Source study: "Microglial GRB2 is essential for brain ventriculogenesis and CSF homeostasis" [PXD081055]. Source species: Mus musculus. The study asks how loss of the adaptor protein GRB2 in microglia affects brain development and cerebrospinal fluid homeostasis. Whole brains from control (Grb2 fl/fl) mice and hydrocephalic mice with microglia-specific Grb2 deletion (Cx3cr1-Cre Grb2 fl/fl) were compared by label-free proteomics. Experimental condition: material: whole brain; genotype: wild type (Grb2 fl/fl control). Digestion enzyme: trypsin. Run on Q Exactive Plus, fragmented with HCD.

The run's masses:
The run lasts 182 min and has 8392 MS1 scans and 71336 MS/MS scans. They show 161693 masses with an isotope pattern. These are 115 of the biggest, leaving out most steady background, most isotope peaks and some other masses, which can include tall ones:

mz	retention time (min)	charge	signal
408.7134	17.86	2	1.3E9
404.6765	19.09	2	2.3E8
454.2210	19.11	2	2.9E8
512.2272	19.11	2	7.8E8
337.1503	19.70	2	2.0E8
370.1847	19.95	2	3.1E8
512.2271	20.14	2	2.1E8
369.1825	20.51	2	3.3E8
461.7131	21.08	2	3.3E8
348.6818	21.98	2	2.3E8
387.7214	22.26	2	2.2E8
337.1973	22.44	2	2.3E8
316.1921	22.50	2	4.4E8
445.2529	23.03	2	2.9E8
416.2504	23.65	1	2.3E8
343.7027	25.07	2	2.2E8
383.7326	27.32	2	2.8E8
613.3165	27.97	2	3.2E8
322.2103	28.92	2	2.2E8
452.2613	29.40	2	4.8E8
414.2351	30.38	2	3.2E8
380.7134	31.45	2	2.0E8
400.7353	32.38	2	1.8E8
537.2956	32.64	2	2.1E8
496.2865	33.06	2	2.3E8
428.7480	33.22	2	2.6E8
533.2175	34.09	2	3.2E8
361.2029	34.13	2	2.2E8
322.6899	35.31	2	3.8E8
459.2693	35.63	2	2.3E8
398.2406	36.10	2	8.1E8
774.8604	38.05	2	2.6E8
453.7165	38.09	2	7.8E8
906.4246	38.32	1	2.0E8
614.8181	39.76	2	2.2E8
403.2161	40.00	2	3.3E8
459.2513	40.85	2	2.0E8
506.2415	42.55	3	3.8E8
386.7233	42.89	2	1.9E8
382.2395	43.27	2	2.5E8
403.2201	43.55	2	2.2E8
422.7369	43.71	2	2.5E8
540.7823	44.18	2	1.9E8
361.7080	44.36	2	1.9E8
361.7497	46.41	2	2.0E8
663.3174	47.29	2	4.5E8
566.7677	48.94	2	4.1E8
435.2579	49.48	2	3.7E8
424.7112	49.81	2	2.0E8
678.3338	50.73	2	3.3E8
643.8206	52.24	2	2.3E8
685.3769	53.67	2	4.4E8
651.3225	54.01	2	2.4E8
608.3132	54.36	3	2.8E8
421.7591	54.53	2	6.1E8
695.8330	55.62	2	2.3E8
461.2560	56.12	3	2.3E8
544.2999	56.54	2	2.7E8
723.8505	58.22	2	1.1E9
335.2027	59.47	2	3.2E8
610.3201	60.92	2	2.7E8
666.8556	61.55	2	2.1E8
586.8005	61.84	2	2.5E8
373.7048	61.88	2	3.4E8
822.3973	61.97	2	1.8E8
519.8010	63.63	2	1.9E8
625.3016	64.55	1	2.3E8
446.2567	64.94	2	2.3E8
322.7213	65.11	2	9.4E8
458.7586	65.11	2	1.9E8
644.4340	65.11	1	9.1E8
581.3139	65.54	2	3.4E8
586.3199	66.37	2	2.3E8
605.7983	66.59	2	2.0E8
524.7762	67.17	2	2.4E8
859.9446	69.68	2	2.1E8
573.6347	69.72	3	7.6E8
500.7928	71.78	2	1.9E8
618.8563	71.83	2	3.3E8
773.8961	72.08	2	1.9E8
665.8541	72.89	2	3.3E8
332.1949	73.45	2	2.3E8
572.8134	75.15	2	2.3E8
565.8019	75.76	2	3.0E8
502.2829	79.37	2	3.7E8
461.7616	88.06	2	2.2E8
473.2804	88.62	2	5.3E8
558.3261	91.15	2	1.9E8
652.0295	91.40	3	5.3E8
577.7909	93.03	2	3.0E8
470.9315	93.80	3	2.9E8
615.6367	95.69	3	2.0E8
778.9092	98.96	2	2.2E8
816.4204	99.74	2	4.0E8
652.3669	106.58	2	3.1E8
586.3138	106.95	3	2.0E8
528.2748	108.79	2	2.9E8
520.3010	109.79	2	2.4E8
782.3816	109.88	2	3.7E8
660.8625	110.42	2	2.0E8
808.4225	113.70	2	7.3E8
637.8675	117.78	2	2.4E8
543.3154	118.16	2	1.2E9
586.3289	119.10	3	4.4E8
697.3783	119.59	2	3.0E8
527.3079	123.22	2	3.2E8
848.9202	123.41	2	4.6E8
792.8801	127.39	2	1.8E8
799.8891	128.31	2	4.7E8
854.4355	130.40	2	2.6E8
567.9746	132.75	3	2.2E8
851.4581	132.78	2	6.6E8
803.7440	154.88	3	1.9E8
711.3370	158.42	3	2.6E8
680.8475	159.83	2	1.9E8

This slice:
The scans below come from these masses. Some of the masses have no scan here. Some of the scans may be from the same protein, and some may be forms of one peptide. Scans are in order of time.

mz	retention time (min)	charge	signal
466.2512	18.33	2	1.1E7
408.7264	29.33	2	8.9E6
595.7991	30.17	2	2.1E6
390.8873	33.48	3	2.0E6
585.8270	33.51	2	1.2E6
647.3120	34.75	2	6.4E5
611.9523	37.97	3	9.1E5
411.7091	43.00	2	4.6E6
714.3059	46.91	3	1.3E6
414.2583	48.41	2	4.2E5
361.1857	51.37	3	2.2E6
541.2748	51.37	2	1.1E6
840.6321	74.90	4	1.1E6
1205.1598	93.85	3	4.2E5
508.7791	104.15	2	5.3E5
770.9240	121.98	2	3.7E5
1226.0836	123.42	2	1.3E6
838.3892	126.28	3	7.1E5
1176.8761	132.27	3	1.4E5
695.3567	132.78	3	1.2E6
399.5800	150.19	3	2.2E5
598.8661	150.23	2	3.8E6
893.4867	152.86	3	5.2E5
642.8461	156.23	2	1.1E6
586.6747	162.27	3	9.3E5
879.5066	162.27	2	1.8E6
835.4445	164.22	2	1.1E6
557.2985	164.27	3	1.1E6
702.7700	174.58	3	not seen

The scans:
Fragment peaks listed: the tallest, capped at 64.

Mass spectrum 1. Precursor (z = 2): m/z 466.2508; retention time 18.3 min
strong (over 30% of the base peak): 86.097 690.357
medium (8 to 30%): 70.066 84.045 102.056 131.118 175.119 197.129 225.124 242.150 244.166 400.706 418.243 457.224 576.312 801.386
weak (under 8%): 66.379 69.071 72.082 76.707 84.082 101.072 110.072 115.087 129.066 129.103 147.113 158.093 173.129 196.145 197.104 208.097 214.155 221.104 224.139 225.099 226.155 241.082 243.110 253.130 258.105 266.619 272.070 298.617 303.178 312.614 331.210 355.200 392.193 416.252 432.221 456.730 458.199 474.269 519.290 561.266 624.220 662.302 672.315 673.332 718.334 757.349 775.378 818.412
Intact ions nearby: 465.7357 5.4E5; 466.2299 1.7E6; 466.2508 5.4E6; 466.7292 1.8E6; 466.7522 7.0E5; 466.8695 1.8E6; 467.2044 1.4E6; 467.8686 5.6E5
Ion assignments:
mz,ion
175.12,y1
331.21,y3
418.24,y4
519.29,y5
576.31,y6
690.36,y7
818.41,y8
242.15,b2
158.09,y1-NH3
673.33,y7-NH3
801.39,y8-NH3
400.71,y8-H2O++
224.14,b2-H2O
225.12,b2-NH3
214.16,a2
243.11,internal QN
72.08,imm V
84.05,imm Q-NH3
86.10,imm L/I
101.07,imm Q
Call: IQNGTSGVR, 0.99

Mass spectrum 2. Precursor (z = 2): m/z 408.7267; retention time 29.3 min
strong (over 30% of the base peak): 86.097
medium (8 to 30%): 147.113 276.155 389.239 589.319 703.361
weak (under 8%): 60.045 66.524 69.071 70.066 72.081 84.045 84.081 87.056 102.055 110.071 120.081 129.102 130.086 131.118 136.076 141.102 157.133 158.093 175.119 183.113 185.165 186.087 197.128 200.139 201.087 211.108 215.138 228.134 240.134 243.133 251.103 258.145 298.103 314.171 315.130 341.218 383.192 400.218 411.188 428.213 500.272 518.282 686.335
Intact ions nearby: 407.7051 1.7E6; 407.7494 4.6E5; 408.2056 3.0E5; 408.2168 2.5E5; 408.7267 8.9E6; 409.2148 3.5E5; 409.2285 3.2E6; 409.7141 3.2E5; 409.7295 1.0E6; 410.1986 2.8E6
Ion assignments:
mz,ion
147.11,y1
276.16,y2
389.24,y3
518.28,y4
589.32,y5
703.36,y6
228.13,b2
428.21,b4
129.10,y1-H2O
130.09,y1-NH3
258.15,y2-H2O
500.27,y4-H2O
686.34,y6-NH3
211.11,b2-NH3
411.19,b4-NH3
200.14,a2
400.22,a4
158.09,internal NA-CO
186.09,internal NA
201.09,internal AE
215.14,internal EI-CO
243.13,internal EI
314.17,internal AEI
315.13,internal NAE
84.05,imm E-H2O
84.08,imm K-NH3
86.10,imm L/I
87.06,imm N
102.06,imm E
Call: INAEIEK, 0.99

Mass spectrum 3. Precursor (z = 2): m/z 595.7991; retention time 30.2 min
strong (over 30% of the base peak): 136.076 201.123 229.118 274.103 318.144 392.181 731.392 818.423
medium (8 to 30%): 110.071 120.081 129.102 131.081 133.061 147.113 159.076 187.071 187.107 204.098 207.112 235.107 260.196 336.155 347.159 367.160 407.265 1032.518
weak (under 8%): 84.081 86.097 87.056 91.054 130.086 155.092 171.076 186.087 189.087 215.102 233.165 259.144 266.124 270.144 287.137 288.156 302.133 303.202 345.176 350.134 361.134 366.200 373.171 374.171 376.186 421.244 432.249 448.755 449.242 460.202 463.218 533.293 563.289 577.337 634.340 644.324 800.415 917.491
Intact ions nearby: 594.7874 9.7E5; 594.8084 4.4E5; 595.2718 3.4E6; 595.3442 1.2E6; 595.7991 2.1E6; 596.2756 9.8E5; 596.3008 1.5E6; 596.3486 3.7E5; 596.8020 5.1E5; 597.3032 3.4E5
Ion assignments:
mz,ion
147.11,y1
303.20,y3
432.25,y4
533.29,y5
634.34,y6
731.39,y7
366.20,y7++
818.42,y8
917.49,y9
1032.52,y10
159.08,b2
274.10,b3
373.17,b4
460.20,b5
129.10,y1-H2O
130.09,y1-NH3
800.42,y8-H2O
131.08,a2
345.18,a4
302.13,internal DVS
84.08,imm K-NH3
Call: SADVSPTTEGVK, 0.99

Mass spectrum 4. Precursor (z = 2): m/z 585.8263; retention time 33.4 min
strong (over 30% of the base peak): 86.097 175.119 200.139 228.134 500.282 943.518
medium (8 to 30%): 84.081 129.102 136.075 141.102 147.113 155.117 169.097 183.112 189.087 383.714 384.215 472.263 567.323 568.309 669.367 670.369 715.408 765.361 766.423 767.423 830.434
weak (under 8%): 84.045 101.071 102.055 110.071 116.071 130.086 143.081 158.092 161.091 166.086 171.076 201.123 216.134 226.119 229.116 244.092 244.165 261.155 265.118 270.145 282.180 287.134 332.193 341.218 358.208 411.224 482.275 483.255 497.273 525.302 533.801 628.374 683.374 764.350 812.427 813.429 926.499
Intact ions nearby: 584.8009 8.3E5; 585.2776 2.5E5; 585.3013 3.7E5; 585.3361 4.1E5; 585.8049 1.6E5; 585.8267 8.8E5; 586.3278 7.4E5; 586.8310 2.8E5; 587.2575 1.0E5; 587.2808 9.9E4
Ion assignments:
mz,ion
147.11,y1
261.16,y2
332.19,y3
500.28,y5
628.37,y6
715.41,y7
358.21,y7++
830.43,y8
943.52,y9
472.26,y9++
228.13,b2
341.22,b3
129.10,y1-H2O
130.09,y1-NH3
483.26,y5-NH3
812.43,y8-H2O
926.50,y9-NH3
200.14,a2
141.10,internal PA-CO
143.08,internal AA
169.10,internal PA
201.12,internal LD-CO
216.13,internal SK
229.12,internal LD
84.08,imm K-NH3
86.10,imm L/I
Call: NILDSKPAANK, 0.99

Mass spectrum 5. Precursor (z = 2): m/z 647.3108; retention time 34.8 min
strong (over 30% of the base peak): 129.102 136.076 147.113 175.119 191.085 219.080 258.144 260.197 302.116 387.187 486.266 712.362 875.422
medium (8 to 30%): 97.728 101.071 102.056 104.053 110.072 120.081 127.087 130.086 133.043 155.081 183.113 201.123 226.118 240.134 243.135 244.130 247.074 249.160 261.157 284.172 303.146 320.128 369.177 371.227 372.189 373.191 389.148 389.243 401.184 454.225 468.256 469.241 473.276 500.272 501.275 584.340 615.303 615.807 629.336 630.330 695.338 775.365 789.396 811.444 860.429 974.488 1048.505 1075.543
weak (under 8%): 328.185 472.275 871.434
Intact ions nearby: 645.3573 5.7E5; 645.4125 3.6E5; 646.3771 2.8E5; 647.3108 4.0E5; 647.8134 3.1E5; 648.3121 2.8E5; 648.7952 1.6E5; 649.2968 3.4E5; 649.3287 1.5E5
Ion assignments:
mz,ion
147.11,y1
261.16,y2
486.27,y4
615.30,y5
712.36,y6
875.42,y7
974.49,y8
1075.54,y9
219.08,b2
320.13,b3
129.10,y1-H2O
130.09,y1-NH3
244.13,y2-NH3
372.19,y3-NH3
468.26,y4-H2O
469.24,y4-NH3
695.34,y6-NH3
155.08,b2-CH4SO
302.12,b3-H2O
401.18,b4-H2O
191.09,a2
183.11,internal TV-H2O
201.12,internal TV
226.12,internal PQ
101.07,imm Q
102.06,imm E
104.05,imm M
136.08,imm Y
Call: M[+15.9949]ATVYPEPQNK, 0.99

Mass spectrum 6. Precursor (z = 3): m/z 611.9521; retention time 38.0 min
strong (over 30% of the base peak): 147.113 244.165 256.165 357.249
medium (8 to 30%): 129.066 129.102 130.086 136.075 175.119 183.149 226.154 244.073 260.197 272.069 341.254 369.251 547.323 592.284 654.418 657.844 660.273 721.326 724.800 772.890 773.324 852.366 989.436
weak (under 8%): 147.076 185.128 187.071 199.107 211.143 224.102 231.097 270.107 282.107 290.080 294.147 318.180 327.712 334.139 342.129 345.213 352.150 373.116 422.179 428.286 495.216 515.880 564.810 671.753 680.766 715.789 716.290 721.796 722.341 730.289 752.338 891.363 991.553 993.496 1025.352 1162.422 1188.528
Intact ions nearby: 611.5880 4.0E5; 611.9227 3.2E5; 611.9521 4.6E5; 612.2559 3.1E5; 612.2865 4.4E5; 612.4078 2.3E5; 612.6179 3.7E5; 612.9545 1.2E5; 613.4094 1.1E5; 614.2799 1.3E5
Ion assignments:
mz,ion
147.11,y1
260.20,y2
357.25,y3
654.42,y6
327.71,y6++
991.55,y9
564.81,y10++
657.84,y12++
772.89,y14++
290.08,b2
129.10,y1-H2O
130.09,y1-NH3
272.07,b2-H2O
373.12,b3-H2O
1025.35,b9-H2O
1162.42,b10-H2O
680.77,b12-H2O++
Call: EC[+57.0215]TEGEHAEHPTVPLK, 0.99
Looks chimeric with: EGTPEDSQHMEGIC[+57.0215]SR [z=3] - y1 175.12, b2 187.07, y3 422.18, y5 592.28, y6 721.33, y7 852.37

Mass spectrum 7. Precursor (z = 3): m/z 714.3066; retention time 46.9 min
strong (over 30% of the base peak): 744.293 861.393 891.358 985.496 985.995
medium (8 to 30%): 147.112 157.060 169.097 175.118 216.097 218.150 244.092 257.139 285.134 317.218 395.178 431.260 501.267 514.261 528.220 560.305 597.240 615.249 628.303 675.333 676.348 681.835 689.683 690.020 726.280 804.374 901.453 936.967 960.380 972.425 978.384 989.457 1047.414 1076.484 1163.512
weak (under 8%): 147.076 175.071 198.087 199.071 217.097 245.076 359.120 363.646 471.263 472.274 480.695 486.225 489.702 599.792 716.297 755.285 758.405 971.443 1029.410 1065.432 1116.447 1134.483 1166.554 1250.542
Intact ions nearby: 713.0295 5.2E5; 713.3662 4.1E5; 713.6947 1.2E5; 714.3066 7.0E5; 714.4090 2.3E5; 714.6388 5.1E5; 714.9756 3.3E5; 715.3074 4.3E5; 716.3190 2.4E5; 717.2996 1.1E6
Ion assignments:
mz,ion
147.11,y1
218.15,y2
317.22,y3
431.26,y4
560.31,y5
675.33,y6
804.37,y7
861.39,y8
989.46,y9
1076.48,y10
1163.51,y11
1250.54,y12
285.13,b2
528.22,b4
615.25,b5
744.29,b6
891.36,b7
978.38,b8
489.70,b8++
1065.43,b9
971.44,y9-H2O
972.43,y9-NH3
486.23,y9-H2O++
395.18,b3-H2O
597.24,b5-H2O
726.28,b6-H2O
363.65,b6-H2O++
960.38,b8-H2O
480.70,b8-H2O++
1047.41,b9-H2O
257.14,a2
716.30,a6
147.08,internal SS-CO
157.06,internal SS-H2O
175.07,internal SS
198.09,internal SQ-H2O
216.10,internal SQ
244.09,internal QD
245.08,internal ED
359.12,internal DEN
Call: HFQDSEFSSSQGEDENVAK, 0.99

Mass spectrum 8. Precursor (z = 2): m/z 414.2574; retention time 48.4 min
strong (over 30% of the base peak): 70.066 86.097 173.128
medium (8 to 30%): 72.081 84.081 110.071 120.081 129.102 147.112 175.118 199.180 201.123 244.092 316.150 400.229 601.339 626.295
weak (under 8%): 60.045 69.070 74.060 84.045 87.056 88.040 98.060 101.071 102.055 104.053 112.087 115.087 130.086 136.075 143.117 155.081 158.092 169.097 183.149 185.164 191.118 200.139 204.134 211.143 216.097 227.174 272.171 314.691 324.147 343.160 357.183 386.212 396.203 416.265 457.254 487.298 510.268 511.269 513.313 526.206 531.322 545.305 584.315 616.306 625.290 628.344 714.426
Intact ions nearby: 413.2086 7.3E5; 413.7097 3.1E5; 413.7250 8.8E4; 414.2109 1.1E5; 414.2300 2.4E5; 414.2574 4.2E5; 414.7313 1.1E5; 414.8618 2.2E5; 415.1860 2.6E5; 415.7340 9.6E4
Ion assignments:
mz,ion
175.12,y1
487.30,y5
601.34,y6
714.43,y7
227.17,b2
158.09,y1-NH3
584.32,y6-NH3
199.18,a2
86.10,imm L/I
87.06,imm N
112.09,imm R-NH3
Call: ILNGAALR, 0.70

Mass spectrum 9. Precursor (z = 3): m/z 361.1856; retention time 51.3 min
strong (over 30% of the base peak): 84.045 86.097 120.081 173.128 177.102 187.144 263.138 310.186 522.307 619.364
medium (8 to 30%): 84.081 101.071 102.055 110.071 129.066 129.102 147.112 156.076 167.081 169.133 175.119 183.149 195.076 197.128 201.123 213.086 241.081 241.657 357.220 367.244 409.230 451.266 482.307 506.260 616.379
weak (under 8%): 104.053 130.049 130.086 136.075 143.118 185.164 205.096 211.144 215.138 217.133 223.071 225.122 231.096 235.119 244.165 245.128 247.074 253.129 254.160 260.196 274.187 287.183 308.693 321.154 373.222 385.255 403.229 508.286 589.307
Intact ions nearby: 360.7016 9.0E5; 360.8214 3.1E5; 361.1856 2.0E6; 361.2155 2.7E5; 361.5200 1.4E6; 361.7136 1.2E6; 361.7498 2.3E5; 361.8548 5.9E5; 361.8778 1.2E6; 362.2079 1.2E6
Ion assignments:
mz,ion
156.08,y1
253.13,y2
409.23,y3
619.36,y5
310.19,y5++
235.12,y2-H2O
241.08,b2-H2O
102.06,a1
231.10,a2
177.10,internal GF-CO
183.15,internal PI-CO
205.10,internal GF
211.14,internal PI
217.13,internal FP-CO
245.13,internal FP
254.16,internal RP
367.24,internal PIR
84.05,imm E-H2O
86.10,imm L/I
110.07,imm H
120.08,imm F
Call: EEGFPIRPH, 0.99

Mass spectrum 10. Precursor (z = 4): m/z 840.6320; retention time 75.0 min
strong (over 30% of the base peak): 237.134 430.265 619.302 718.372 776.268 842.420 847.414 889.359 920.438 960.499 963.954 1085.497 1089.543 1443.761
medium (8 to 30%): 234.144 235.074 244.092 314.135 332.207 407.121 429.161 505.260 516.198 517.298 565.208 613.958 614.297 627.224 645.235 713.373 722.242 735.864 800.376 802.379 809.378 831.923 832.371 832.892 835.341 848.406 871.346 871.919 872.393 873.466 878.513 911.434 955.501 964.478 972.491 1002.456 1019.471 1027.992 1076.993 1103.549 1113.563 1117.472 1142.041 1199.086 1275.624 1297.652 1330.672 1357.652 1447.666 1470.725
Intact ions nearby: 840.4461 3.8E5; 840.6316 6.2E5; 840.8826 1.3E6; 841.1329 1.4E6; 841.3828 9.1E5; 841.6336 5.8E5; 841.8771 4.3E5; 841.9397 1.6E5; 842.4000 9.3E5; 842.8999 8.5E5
Ion assignments:
mz,ion
234.14,y2
430.27,y4
517.30,y5
873.47,y8
1103.55,y10
1297.65,y12
713.37,y13++
871.92,y16++
920.44,y17++
613.96,y17+++
963.95,y18++
1027.99,y19++
1085.50,y20++
1142.04,y21++
911.43,y17-H2O++
1019.47,y19-NH3++
1076.99,y20-NH3++
314.14,internal PDT
429.16,internal PDTD
645.24,internal PDTDSE
614.30,y17+++ isotope
Call: TSPDTDSEMLIDQSPSDDKGHTEENLSPVSK, 0.90
Looks chimeric with: M[+15.9949]SGDWELEVNGTEAK [z=2] - b2 235.07, b4 407.12, y5 505.26, y6 619.30, y7 718.37, b6 722.24, y8 847.41, y9 960.50, y10 1089.54, y11 1275.62, y13 1447.67

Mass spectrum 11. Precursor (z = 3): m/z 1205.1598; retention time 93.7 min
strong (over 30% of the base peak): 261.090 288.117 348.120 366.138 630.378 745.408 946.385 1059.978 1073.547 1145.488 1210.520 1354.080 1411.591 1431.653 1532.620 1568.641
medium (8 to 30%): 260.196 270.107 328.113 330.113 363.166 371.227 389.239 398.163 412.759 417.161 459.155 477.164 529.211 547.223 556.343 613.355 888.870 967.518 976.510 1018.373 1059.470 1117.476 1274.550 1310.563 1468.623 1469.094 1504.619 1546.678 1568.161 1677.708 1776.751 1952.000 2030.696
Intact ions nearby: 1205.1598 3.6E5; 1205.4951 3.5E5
Ion assignments:
mz,ion
260.20,y2
389.24,y3
630.38,y5
745.41,y6
1073.55,y9
1431.65,y12
1546.68,y13
1776.75,y15
888.87,y15++
946.39,y16++
1059.47,y18++
1145.49,y20++
1274.55,y22++
1468.62,y26++
1532.62,y28++
1568.16,y29++
261.09,b2
348.12,b3
477.16,b4
371.23,y3-H2O
613.36,y5-NH3
330.11,b3-H2O
459.16,b4-H2O
270.11,internal SEA-H2O
288.12,internal SEA
417.16,internal ESEA
1059.98,y18++ isotope
Call: MESEAGADDSAEEGDLLDDDDNEDRGDDQLELK picked at isotope +2, 0.99

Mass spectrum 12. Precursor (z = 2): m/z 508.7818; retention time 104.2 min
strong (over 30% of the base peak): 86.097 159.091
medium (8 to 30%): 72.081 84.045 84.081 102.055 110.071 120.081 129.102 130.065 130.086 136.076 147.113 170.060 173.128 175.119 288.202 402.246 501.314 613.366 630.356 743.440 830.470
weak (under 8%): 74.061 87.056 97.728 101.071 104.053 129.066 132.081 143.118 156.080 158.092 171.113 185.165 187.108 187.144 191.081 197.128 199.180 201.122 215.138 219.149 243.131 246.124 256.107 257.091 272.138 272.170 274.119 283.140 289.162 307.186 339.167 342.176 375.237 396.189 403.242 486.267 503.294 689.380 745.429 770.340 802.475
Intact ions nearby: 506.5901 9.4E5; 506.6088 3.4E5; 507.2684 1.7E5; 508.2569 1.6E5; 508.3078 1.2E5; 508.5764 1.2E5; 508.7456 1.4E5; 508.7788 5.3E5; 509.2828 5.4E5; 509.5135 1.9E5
Ion assignments:
mz,ion
175.12,y1
289.16,y2
402.25,y3
501.31,y4
630.36,y5
743.44,y6
830.47,y7
274.12,b2
158.09,y1-NH3
272.14,y2-NH3
256.11,b2-H2O
246.12,a2
173.13,internal SL-CO
201.12,internal SL
72.08,imm V
84.05,imm E-H2O
86.10,imm L/I
87.06,imm N
102.06,imm E
159.09,imm W
Call: WSLEVLNR, 0.99

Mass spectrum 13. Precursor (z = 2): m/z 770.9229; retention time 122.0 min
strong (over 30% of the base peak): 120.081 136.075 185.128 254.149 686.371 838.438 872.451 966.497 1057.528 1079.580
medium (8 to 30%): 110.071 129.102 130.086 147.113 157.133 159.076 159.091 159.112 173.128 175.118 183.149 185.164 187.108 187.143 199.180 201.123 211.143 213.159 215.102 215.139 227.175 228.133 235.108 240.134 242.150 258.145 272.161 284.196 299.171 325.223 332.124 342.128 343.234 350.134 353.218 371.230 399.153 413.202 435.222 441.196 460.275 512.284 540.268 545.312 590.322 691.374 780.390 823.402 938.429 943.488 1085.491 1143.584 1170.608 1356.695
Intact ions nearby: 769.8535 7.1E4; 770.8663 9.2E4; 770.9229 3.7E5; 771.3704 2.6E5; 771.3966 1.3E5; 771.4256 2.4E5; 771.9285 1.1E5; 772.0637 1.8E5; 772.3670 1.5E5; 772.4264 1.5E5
Ion assignments:
mz,ion
147.11,y1
460.28,y4
686.37,y6
872.45,y7
943.49,y8
1057.53,y9
1170.61,y10
185.13,b2
272.16,b3
371.23,b4
129.10,y1-H2O
130.09,y1-NH3
254.15,b3-H2O
353.22,b4-H2O
838.44,b8-NH3
157.13,a2
343.23,a4
240.13,internal ASV-H2O
258.15,internal ASV
299.17,internal LNA
342.13,internal PED
441.20,internal PEDV
540.27,internal PEDVV
159.09,imm W
Call: IASVLNAWPEDVVK, 0.99

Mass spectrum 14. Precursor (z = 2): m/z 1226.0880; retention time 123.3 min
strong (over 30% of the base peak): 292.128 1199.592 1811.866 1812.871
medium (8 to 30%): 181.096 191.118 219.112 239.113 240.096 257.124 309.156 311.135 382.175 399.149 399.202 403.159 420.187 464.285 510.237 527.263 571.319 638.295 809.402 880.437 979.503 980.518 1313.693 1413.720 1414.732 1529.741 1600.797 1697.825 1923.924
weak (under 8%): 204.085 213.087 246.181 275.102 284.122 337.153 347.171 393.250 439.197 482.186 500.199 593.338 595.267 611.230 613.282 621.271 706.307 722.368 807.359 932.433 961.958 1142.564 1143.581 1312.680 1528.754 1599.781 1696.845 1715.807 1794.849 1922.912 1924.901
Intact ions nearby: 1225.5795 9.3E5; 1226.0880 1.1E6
Ion assignments: no assignments
Call: not identified
Several fragments fit a peptide of similar m/z: AFYQQPDADTIGYVASEEAFVK [z=2] - b2 219.11, y2 246.18, b3 382.18, y3 393.25, y4 464.29, b4 510.24, b5 638.30, y6 722.37, y7 809.40, y8 880.44, y9 979.50, y11 1199.59, y12 1312.68, y13 1413.72, y14 1528.75, y15 1599.78, y17 1811.87

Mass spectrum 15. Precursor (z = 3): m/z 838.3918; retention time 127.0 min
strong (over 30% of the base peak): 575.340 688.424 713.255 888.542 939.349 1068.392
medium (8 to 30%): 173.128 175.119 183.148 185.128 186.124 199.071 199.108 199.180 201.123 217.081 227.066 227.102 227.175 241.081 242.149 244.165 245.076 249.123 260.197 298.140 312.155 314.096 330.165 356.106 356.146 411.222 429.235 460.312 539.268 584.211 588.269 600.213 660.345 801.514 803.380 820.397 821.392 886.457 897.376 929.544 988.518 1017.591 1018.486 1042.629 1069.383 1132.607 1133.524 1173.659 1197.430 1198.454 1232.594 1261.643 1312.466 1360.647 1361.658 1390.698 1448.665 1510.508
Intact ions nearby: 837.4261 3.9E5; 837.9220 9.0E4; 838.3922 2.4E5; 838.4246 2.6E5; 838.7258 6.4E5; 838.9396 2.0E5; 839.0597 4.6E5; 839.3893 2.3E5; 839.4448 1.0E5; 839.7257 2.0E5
Ion assignments:
mz,ion
260.20,y2
460.31,y4
575.34,y5
688.42,y6
801.51,y7
888.54,y8
1017.59,y9
1132.61,y10
1261.64,y11
1390.70,y12
185.13,b2
897.38,b9
312.16,internal ESI-H2O
330.17,internal ESI
356.15,internal EPE
429.24,internal SILD
584.21,internal PPGC[+57.0215]GD
600.21,internal PEEED
Call: AIPPGC[+57.0215]GDEPEEEDESILDTVIK, 0.99

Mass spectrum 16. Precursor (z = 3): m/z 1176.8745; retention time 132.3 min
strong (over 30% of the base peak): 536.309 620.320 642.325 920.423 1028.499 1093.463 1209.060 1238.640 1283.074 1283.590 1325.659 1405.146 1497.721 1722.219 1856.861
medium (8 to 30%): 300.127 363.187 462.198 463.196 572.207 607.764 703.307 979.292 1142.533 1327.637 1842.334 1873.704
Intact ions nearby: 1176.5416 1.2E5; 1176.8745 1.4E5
Ion assignments:
mz,ion
363.19,y3
620.32,y6
1028.50,y10
1238.64,y12
1325.66,y13
1497.72,y15
1856.86,y18
1209.06,y23++
920.42,y18-NH3++
703.31,b7-NH3
1093.46,b10-NH3
462.20,internal PSNY
463.20,internal YNGQ
Call: GSYNGQIGWFPSNYVTEEGDSPLGDHVGSLSEK picked at isotope +2, 0.70; or GSYN[+0.9840]GQIGWFPSNYVTEEGDSPLGDHVGSLSEK picked at isotope +1, 0.20

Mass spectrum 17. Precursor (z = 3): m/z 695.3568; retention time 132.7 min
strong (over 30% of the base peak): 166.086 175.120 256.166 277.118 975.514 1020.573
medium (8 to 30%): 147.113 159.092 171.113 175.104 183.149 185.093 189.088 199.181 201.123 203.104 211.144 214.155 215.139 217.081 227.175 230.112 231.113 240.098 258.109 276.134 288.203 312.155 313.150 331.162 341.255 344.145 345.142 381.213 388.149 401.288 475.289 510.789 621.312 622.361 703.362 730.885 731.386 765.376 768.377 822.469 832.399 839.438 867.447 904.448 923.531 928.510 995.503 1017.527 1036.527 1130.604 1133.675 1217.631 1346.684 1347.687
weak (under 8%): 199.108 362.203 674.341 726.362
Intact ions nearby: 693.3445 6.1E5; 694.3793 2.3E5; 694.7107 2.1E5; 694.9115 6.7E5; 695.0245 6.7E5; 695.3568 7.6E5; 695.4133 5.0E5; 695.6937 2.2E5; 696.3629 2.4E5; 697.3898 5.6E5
Ion assignments: no assignments
Call: not identified
Several fragments fit a peptide of similar m/z: AAILPTSIFLTNK [z=2] - y1 147.11, b3 256.17, y3 362.20, y4 475.29, y7 822.47, y9 1020.57

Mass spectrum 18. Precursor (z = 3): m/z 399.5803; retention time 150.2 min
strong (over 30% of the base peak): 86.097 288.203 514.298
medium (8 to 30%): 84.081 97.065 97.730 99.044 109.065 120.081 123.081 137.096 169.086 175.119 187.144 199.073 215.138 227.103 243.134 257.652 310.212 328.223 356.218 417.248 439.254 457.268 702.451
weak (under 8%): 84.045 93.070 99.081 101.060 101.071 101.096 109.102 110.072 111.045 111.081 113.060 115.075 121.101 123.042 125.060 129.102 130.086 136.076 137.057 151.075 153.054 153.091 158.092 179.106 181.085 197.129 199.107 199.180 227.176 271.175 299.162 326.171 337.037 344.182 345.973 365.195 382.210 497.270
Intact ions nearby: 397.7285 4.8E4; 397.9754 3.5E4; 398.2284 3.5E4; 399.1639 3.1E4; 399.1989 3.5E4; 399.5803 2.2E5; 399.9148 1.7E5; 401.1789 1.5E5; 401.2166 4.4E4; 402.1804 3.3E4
Ion assignments:
mz,ion
175.12,y1
288.20,y2
417.25,y3
514.30,y4
257.65,y4++
215.14,b2
328.22,b3
457.27,b4
158.09,y1-NH3
271.18,y2-NH3
497.27,y4-NH3
197.13,b2-H2O
310.21,b3-H2O
439.25,b4-H2O
187.14,a2
199.11,internal PE-CO
199.18,internal LL-CO
227.10,internal PE
227.18,internal LL
243.13,internal LE
356.22,internal LLE
84.05,imm E-H2O
86.10,imm L/I
Call: TLLELIPELR, 0.99

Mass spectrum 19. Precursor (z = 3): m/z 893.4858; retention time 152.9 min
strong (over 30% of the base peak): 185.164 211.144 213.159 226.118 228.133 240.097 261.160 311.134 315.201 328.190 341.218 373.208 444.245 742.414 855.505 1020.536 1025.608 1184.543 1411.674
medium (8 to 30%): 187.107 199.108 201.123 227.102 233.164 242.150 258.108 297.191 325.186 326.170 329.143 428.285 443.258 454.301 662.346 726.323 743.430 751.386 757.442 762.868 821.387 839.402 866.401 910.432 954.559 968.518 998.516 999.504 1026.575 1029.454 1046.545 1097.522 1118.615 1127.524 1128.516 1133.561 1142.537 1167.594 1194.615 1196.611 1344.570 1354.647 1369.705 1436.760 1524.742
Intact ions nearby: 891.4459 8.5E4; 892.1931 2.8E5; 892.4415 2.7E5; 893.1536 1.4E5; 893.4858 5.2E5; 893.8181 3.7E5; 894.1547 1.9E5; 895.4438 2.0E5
Ion assignments:
mz,ion
373.21,y3
187.11,y3++
444.25,y4
742.41,y7
954.56,y9
1025.61,y10
213.16,b2
341.22,b3
454.30,b4
1196.61,b11
185.16,a2
326.17,internal PLD
Call: IVQLPLDSENSINTEAVINAIAPEK, 0.90

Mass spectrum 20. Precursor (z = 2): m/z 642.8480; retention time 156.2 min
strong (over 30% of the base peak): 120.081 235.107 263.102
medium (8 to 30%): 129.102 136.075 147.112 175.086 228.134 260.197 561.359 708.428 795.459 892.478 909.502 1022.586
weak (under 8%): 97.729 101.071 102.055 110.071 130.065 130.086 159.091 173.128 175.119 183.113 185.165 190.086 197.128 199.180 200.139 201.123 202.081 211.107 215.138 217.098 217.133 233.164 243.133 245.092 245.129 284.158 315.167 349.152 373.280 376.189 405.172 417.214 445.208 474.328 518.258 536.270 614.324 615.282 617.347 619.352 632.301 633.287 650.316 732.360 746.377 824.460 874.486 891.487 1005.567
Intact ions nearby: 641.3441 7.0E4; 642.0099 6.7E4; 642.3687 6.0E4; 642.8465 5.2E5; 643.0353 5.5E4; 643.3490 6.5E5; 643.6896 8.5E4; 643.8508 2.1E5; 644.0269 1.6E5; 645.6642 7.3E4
Ion assignments:
mz,ion
147.11,y1
260.20,y2
373.28,y3
474.33,y4
561.36,y5
708.43,y6
795.46,y7
909.50,y8
1022.59,y9
263.10,b2
376.19,b3
129.10,y1-H2O
130.09,y1-NH3
891.49,y8-H2O
892.48,y8-NH3
1005.57,y9-NH3
245.09,b2-H2O
235.11,a2
197.13,internal TL-H2O
200.14,internal LN-CO
202.08,internal NS
215.14,internal TL
228.13,internal LN
315.17,internal LNS
349.15,internal NSF
120.08,imm F
Call: DFLNSFSTLLK, 0.99

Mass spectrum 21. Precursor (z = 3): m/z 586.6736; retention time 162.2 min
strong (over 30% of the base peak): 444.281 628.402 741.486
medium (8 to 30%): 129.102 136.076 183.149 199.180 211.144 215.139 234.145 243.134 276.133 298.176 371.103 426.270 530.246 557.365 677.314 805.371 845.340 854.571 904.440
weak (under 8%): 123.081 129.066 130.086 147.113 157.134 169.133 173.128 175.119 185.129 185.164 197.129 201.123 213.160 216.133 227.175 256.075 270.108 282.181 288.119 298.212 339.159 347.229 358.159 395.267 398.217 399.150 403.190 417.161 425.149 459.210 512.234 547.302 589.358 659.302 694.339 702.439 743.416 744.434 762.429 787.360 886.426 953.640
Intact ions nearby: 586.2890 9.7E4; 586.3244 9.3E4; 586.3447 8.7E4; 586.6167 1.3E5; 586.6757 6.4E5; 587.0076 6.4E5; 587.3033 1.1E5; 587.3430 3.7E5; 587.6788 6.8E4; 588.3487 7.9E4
Ion assignments:
mz,ion
147.11,y1
234.15,y2
347.23,y3
444.28,y4
557.37,y5
628.40,y6
741.49,y7
854.57,y8
953.64,y9
243.13,b2
358.16,b3
459.21,b4
530.25,b5
677.31,b6
805.37,b7
904.44,b8
129.10,y1-H2O
130.09,y1-NH3
216.13,y2-H2O
426.27,y4-H2O
512.23,b5-H2O
659.30,b6-H2O
787.36,b7-H2O
886.43,b8-H2O
215.14,a2
157.13,internal LA-CO
173.13,internal LS-CO
183.15,internal LP-CO
185.13,internal LA
185.16,internal VL-CO
199.18,internal LL-CO
201.12,internal LS
211.14,internal LP
213.16,internal VL
227.18,internal LL
270.11,internal DTA-H2O
276.13,internal FQ
282.18,internal ALP
288.12,internal DTA
298.18,internal PLS
298.21,internal LLA
395.27,internal LALP
417.16,internal EDTA
Call: LEDTAFQVLLALPLSK, 0.99

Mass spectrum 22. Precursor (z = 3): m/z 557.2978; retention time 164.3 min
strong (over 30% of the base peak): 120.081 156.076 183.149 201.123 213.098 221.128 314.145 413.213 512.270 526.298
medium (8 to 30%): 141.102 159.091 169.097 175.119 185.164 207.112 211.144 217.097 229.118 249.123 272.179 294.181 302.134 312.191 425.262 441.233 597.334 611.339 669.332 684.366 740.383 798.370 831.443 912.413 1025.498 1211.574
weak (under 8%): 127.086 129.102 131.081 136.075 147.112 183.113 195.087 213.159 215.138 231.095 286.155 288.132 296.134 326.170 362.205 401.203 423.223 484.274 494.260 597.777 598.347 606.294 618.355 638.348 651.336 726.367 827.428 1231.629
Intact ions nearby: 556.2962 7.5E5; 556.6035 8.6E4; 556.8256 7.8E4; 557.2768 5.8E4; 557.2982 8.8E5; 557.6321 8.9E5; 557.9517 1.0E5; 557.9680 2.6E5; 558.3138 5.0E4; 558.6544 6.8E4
Ion assignments:
mz,ion
156.08,y1
213.10,y2
314.15,y3
413.21,y4
207.11,y4++
526.30,y5
597.33,y6
684.37,y7
1231.63,y12
229.12,b2
326.17,b3
740.38,b7
195.09,y2-H2O
296.13,y3-H2O
651.34,b6-H2O
201.12,a2
183.15,internal LP-CO
185.16,internal LV-CO
211.14,internal LP
213.16,internal LV
215.14,internal IT
231.10,internal TE
294.18,internal PIT-H2O
302.13,internal TEA
312.19,internal PIT
401.20,internal TEAV
441.23,internal PITE
512.27,internal PITEA
611.34,internal PITEAV
120.08,imm F
Call: DLPITEAVFSALVTGH, 0.99

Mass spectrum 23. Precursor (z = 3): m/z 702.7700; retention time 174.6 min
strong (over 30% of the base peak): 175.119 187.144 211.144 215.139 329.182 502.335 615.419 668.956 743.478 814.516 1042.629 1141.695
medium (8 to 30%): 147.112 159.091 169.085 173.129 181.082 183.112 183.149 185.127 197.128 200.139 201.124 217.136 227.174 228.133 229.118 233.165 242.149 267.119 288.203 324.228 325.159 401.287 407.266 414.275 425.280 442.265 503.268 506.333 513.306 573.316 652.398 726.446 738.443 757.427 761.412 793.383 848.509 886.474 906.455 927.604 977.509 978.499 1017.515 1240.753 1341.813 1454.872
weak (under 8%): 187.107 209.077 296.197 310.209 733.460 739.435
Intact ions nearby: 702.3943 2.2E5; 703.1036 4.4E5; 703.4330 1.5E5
Ion assignments:
mz,ion
175.12,y1
288.20,y2
401.29,y3
502.34,y4
615.42,y5
743.48,y6
814.52,y7
927.60,y8
1042.63,y9
1141.70,y10
1240.75,y11
1341.81,y12
215.14,b2
329.18,b3
442.27,b4
652.40,b6
726.45,y6-NH3
513.31,y9-NH3++
197.13,b2-H2O
187.14,a2
414.28,a4
173.13,internal TV-CO
183.11,internal TV-H2O
183.15,internal IP-CO
185.13,internal LA
200.14,internal IN-CO
201.12,internal TV
211.14,internal IP
227.17,internal LL
228.13,internal IN
229.12,internal DL
242.15,internal QL
324.23,internal IPL
Call: TINIPLLTVVDLAQLTLLR, 0.99

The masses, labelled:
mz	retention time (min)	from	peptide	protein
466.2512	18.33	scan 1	IQNGTSGVR	Hnrnph2
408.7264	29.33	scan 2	INAEIEK	Gna11
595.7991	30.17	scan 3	SADVSPTTEGVK	Trim2
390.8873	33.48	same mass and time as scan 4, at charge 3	NILDSKPAANK	Coro1c
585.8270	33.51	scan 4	NILDSKPAANK	Coro1c
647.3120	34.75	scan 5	M[+15.9949]ATVYPEPQNK	Me1
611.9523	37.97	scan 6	EC[+57.0215]TEGEHAEHPTVPLK	Trim2
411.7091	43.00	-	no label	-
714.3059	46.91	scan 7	HFQDSEFSSSQGEDENVAK	Fam169a
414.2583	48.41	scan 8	ILNGAALR (uncertain)	Lrpprc, if the peptide is right
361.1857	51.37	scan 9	EEGFPIRPH	Lrpprc
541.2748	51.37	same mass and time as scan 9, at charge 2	EEGFPIRPH	Lrpprc
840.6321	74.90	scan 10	TSPDTDSEMLIDQSPSDDKGHTEENLSPVSK	Fam169a
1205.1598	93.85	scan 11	MESEAGADDSAEEGDLLDDDDNEDRGDDQLELK picked at isotope +2	Hnrnpc
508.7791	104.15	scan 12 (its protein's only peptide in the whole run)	WSLEVLNR	Rabl3 (rests on one peptide)
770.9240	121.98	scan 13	IASVLNAWPEDVVK	Me1
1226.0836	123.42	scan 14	no label	-
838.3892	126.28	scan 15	AIPPGC[+57.0215]GDEPEEEDESILDTVIK	Cplx1
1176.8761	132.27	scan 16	GSYNGQIGWFPSNYVTEEGDSPLGDHVGSLSEK picked at isotope +2 (uncertain)	Nck1
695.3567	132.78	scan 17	no label	-
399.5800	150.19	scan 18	TLLELIPELR	Lrpprc
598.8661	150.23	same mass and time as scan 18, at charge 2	TLLELIPELR	Lrpprc
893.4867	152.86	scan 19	IVQLPLDSENSINTEAVINAIAPEK	Mthfd1
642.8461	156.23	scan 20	DFLNSFSTLLK	Gucy1a1
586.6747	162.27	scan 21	LEDTAFQVLLALPLSK	Lrpprc
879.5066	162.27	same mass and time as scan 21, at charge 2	LEDTAFQVLLALPLSK	Lrpprc
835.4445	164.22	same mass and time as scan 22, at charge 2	DLPITEAVFSALVTGH	Lrpprc
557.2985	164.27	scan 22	DLPITEAVFSALVTGH	Lrpprc
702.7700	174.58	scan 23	TINIPLLTVVDLAQLTLLR	Scarb2

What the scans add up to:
- Scans 3 and 6: 2 peptides of Tripartite motif-containing protein 2 (Trim2, Q9ESN6). These scans cover residues 140-155 and 424-435 of its 744 residues.
- Scans 5 and 13: 2 peptides of NADP-dependent malic enzyme (Me1, P06801). These scans cover residues 133-146 and 526-536 of its 572 residues.
- Scans 7 and 10: 2 peptides of Soluble lamin-associated protein of 75 kDa (Fam169a, Q5XG69). These scans cover residues 339-357 and 486-516 of its 665 residues.
- Scans 9, 18, 21 and 22: 4 peptides of Leucine-rich PPR motif-containing protein, mitochondrial (Lrpprc, Q6PB66). These scans cover residues 226-241, 349-364, 431-439 and 1304-1313 of its 1392 residues. Scan 8 may belong here too.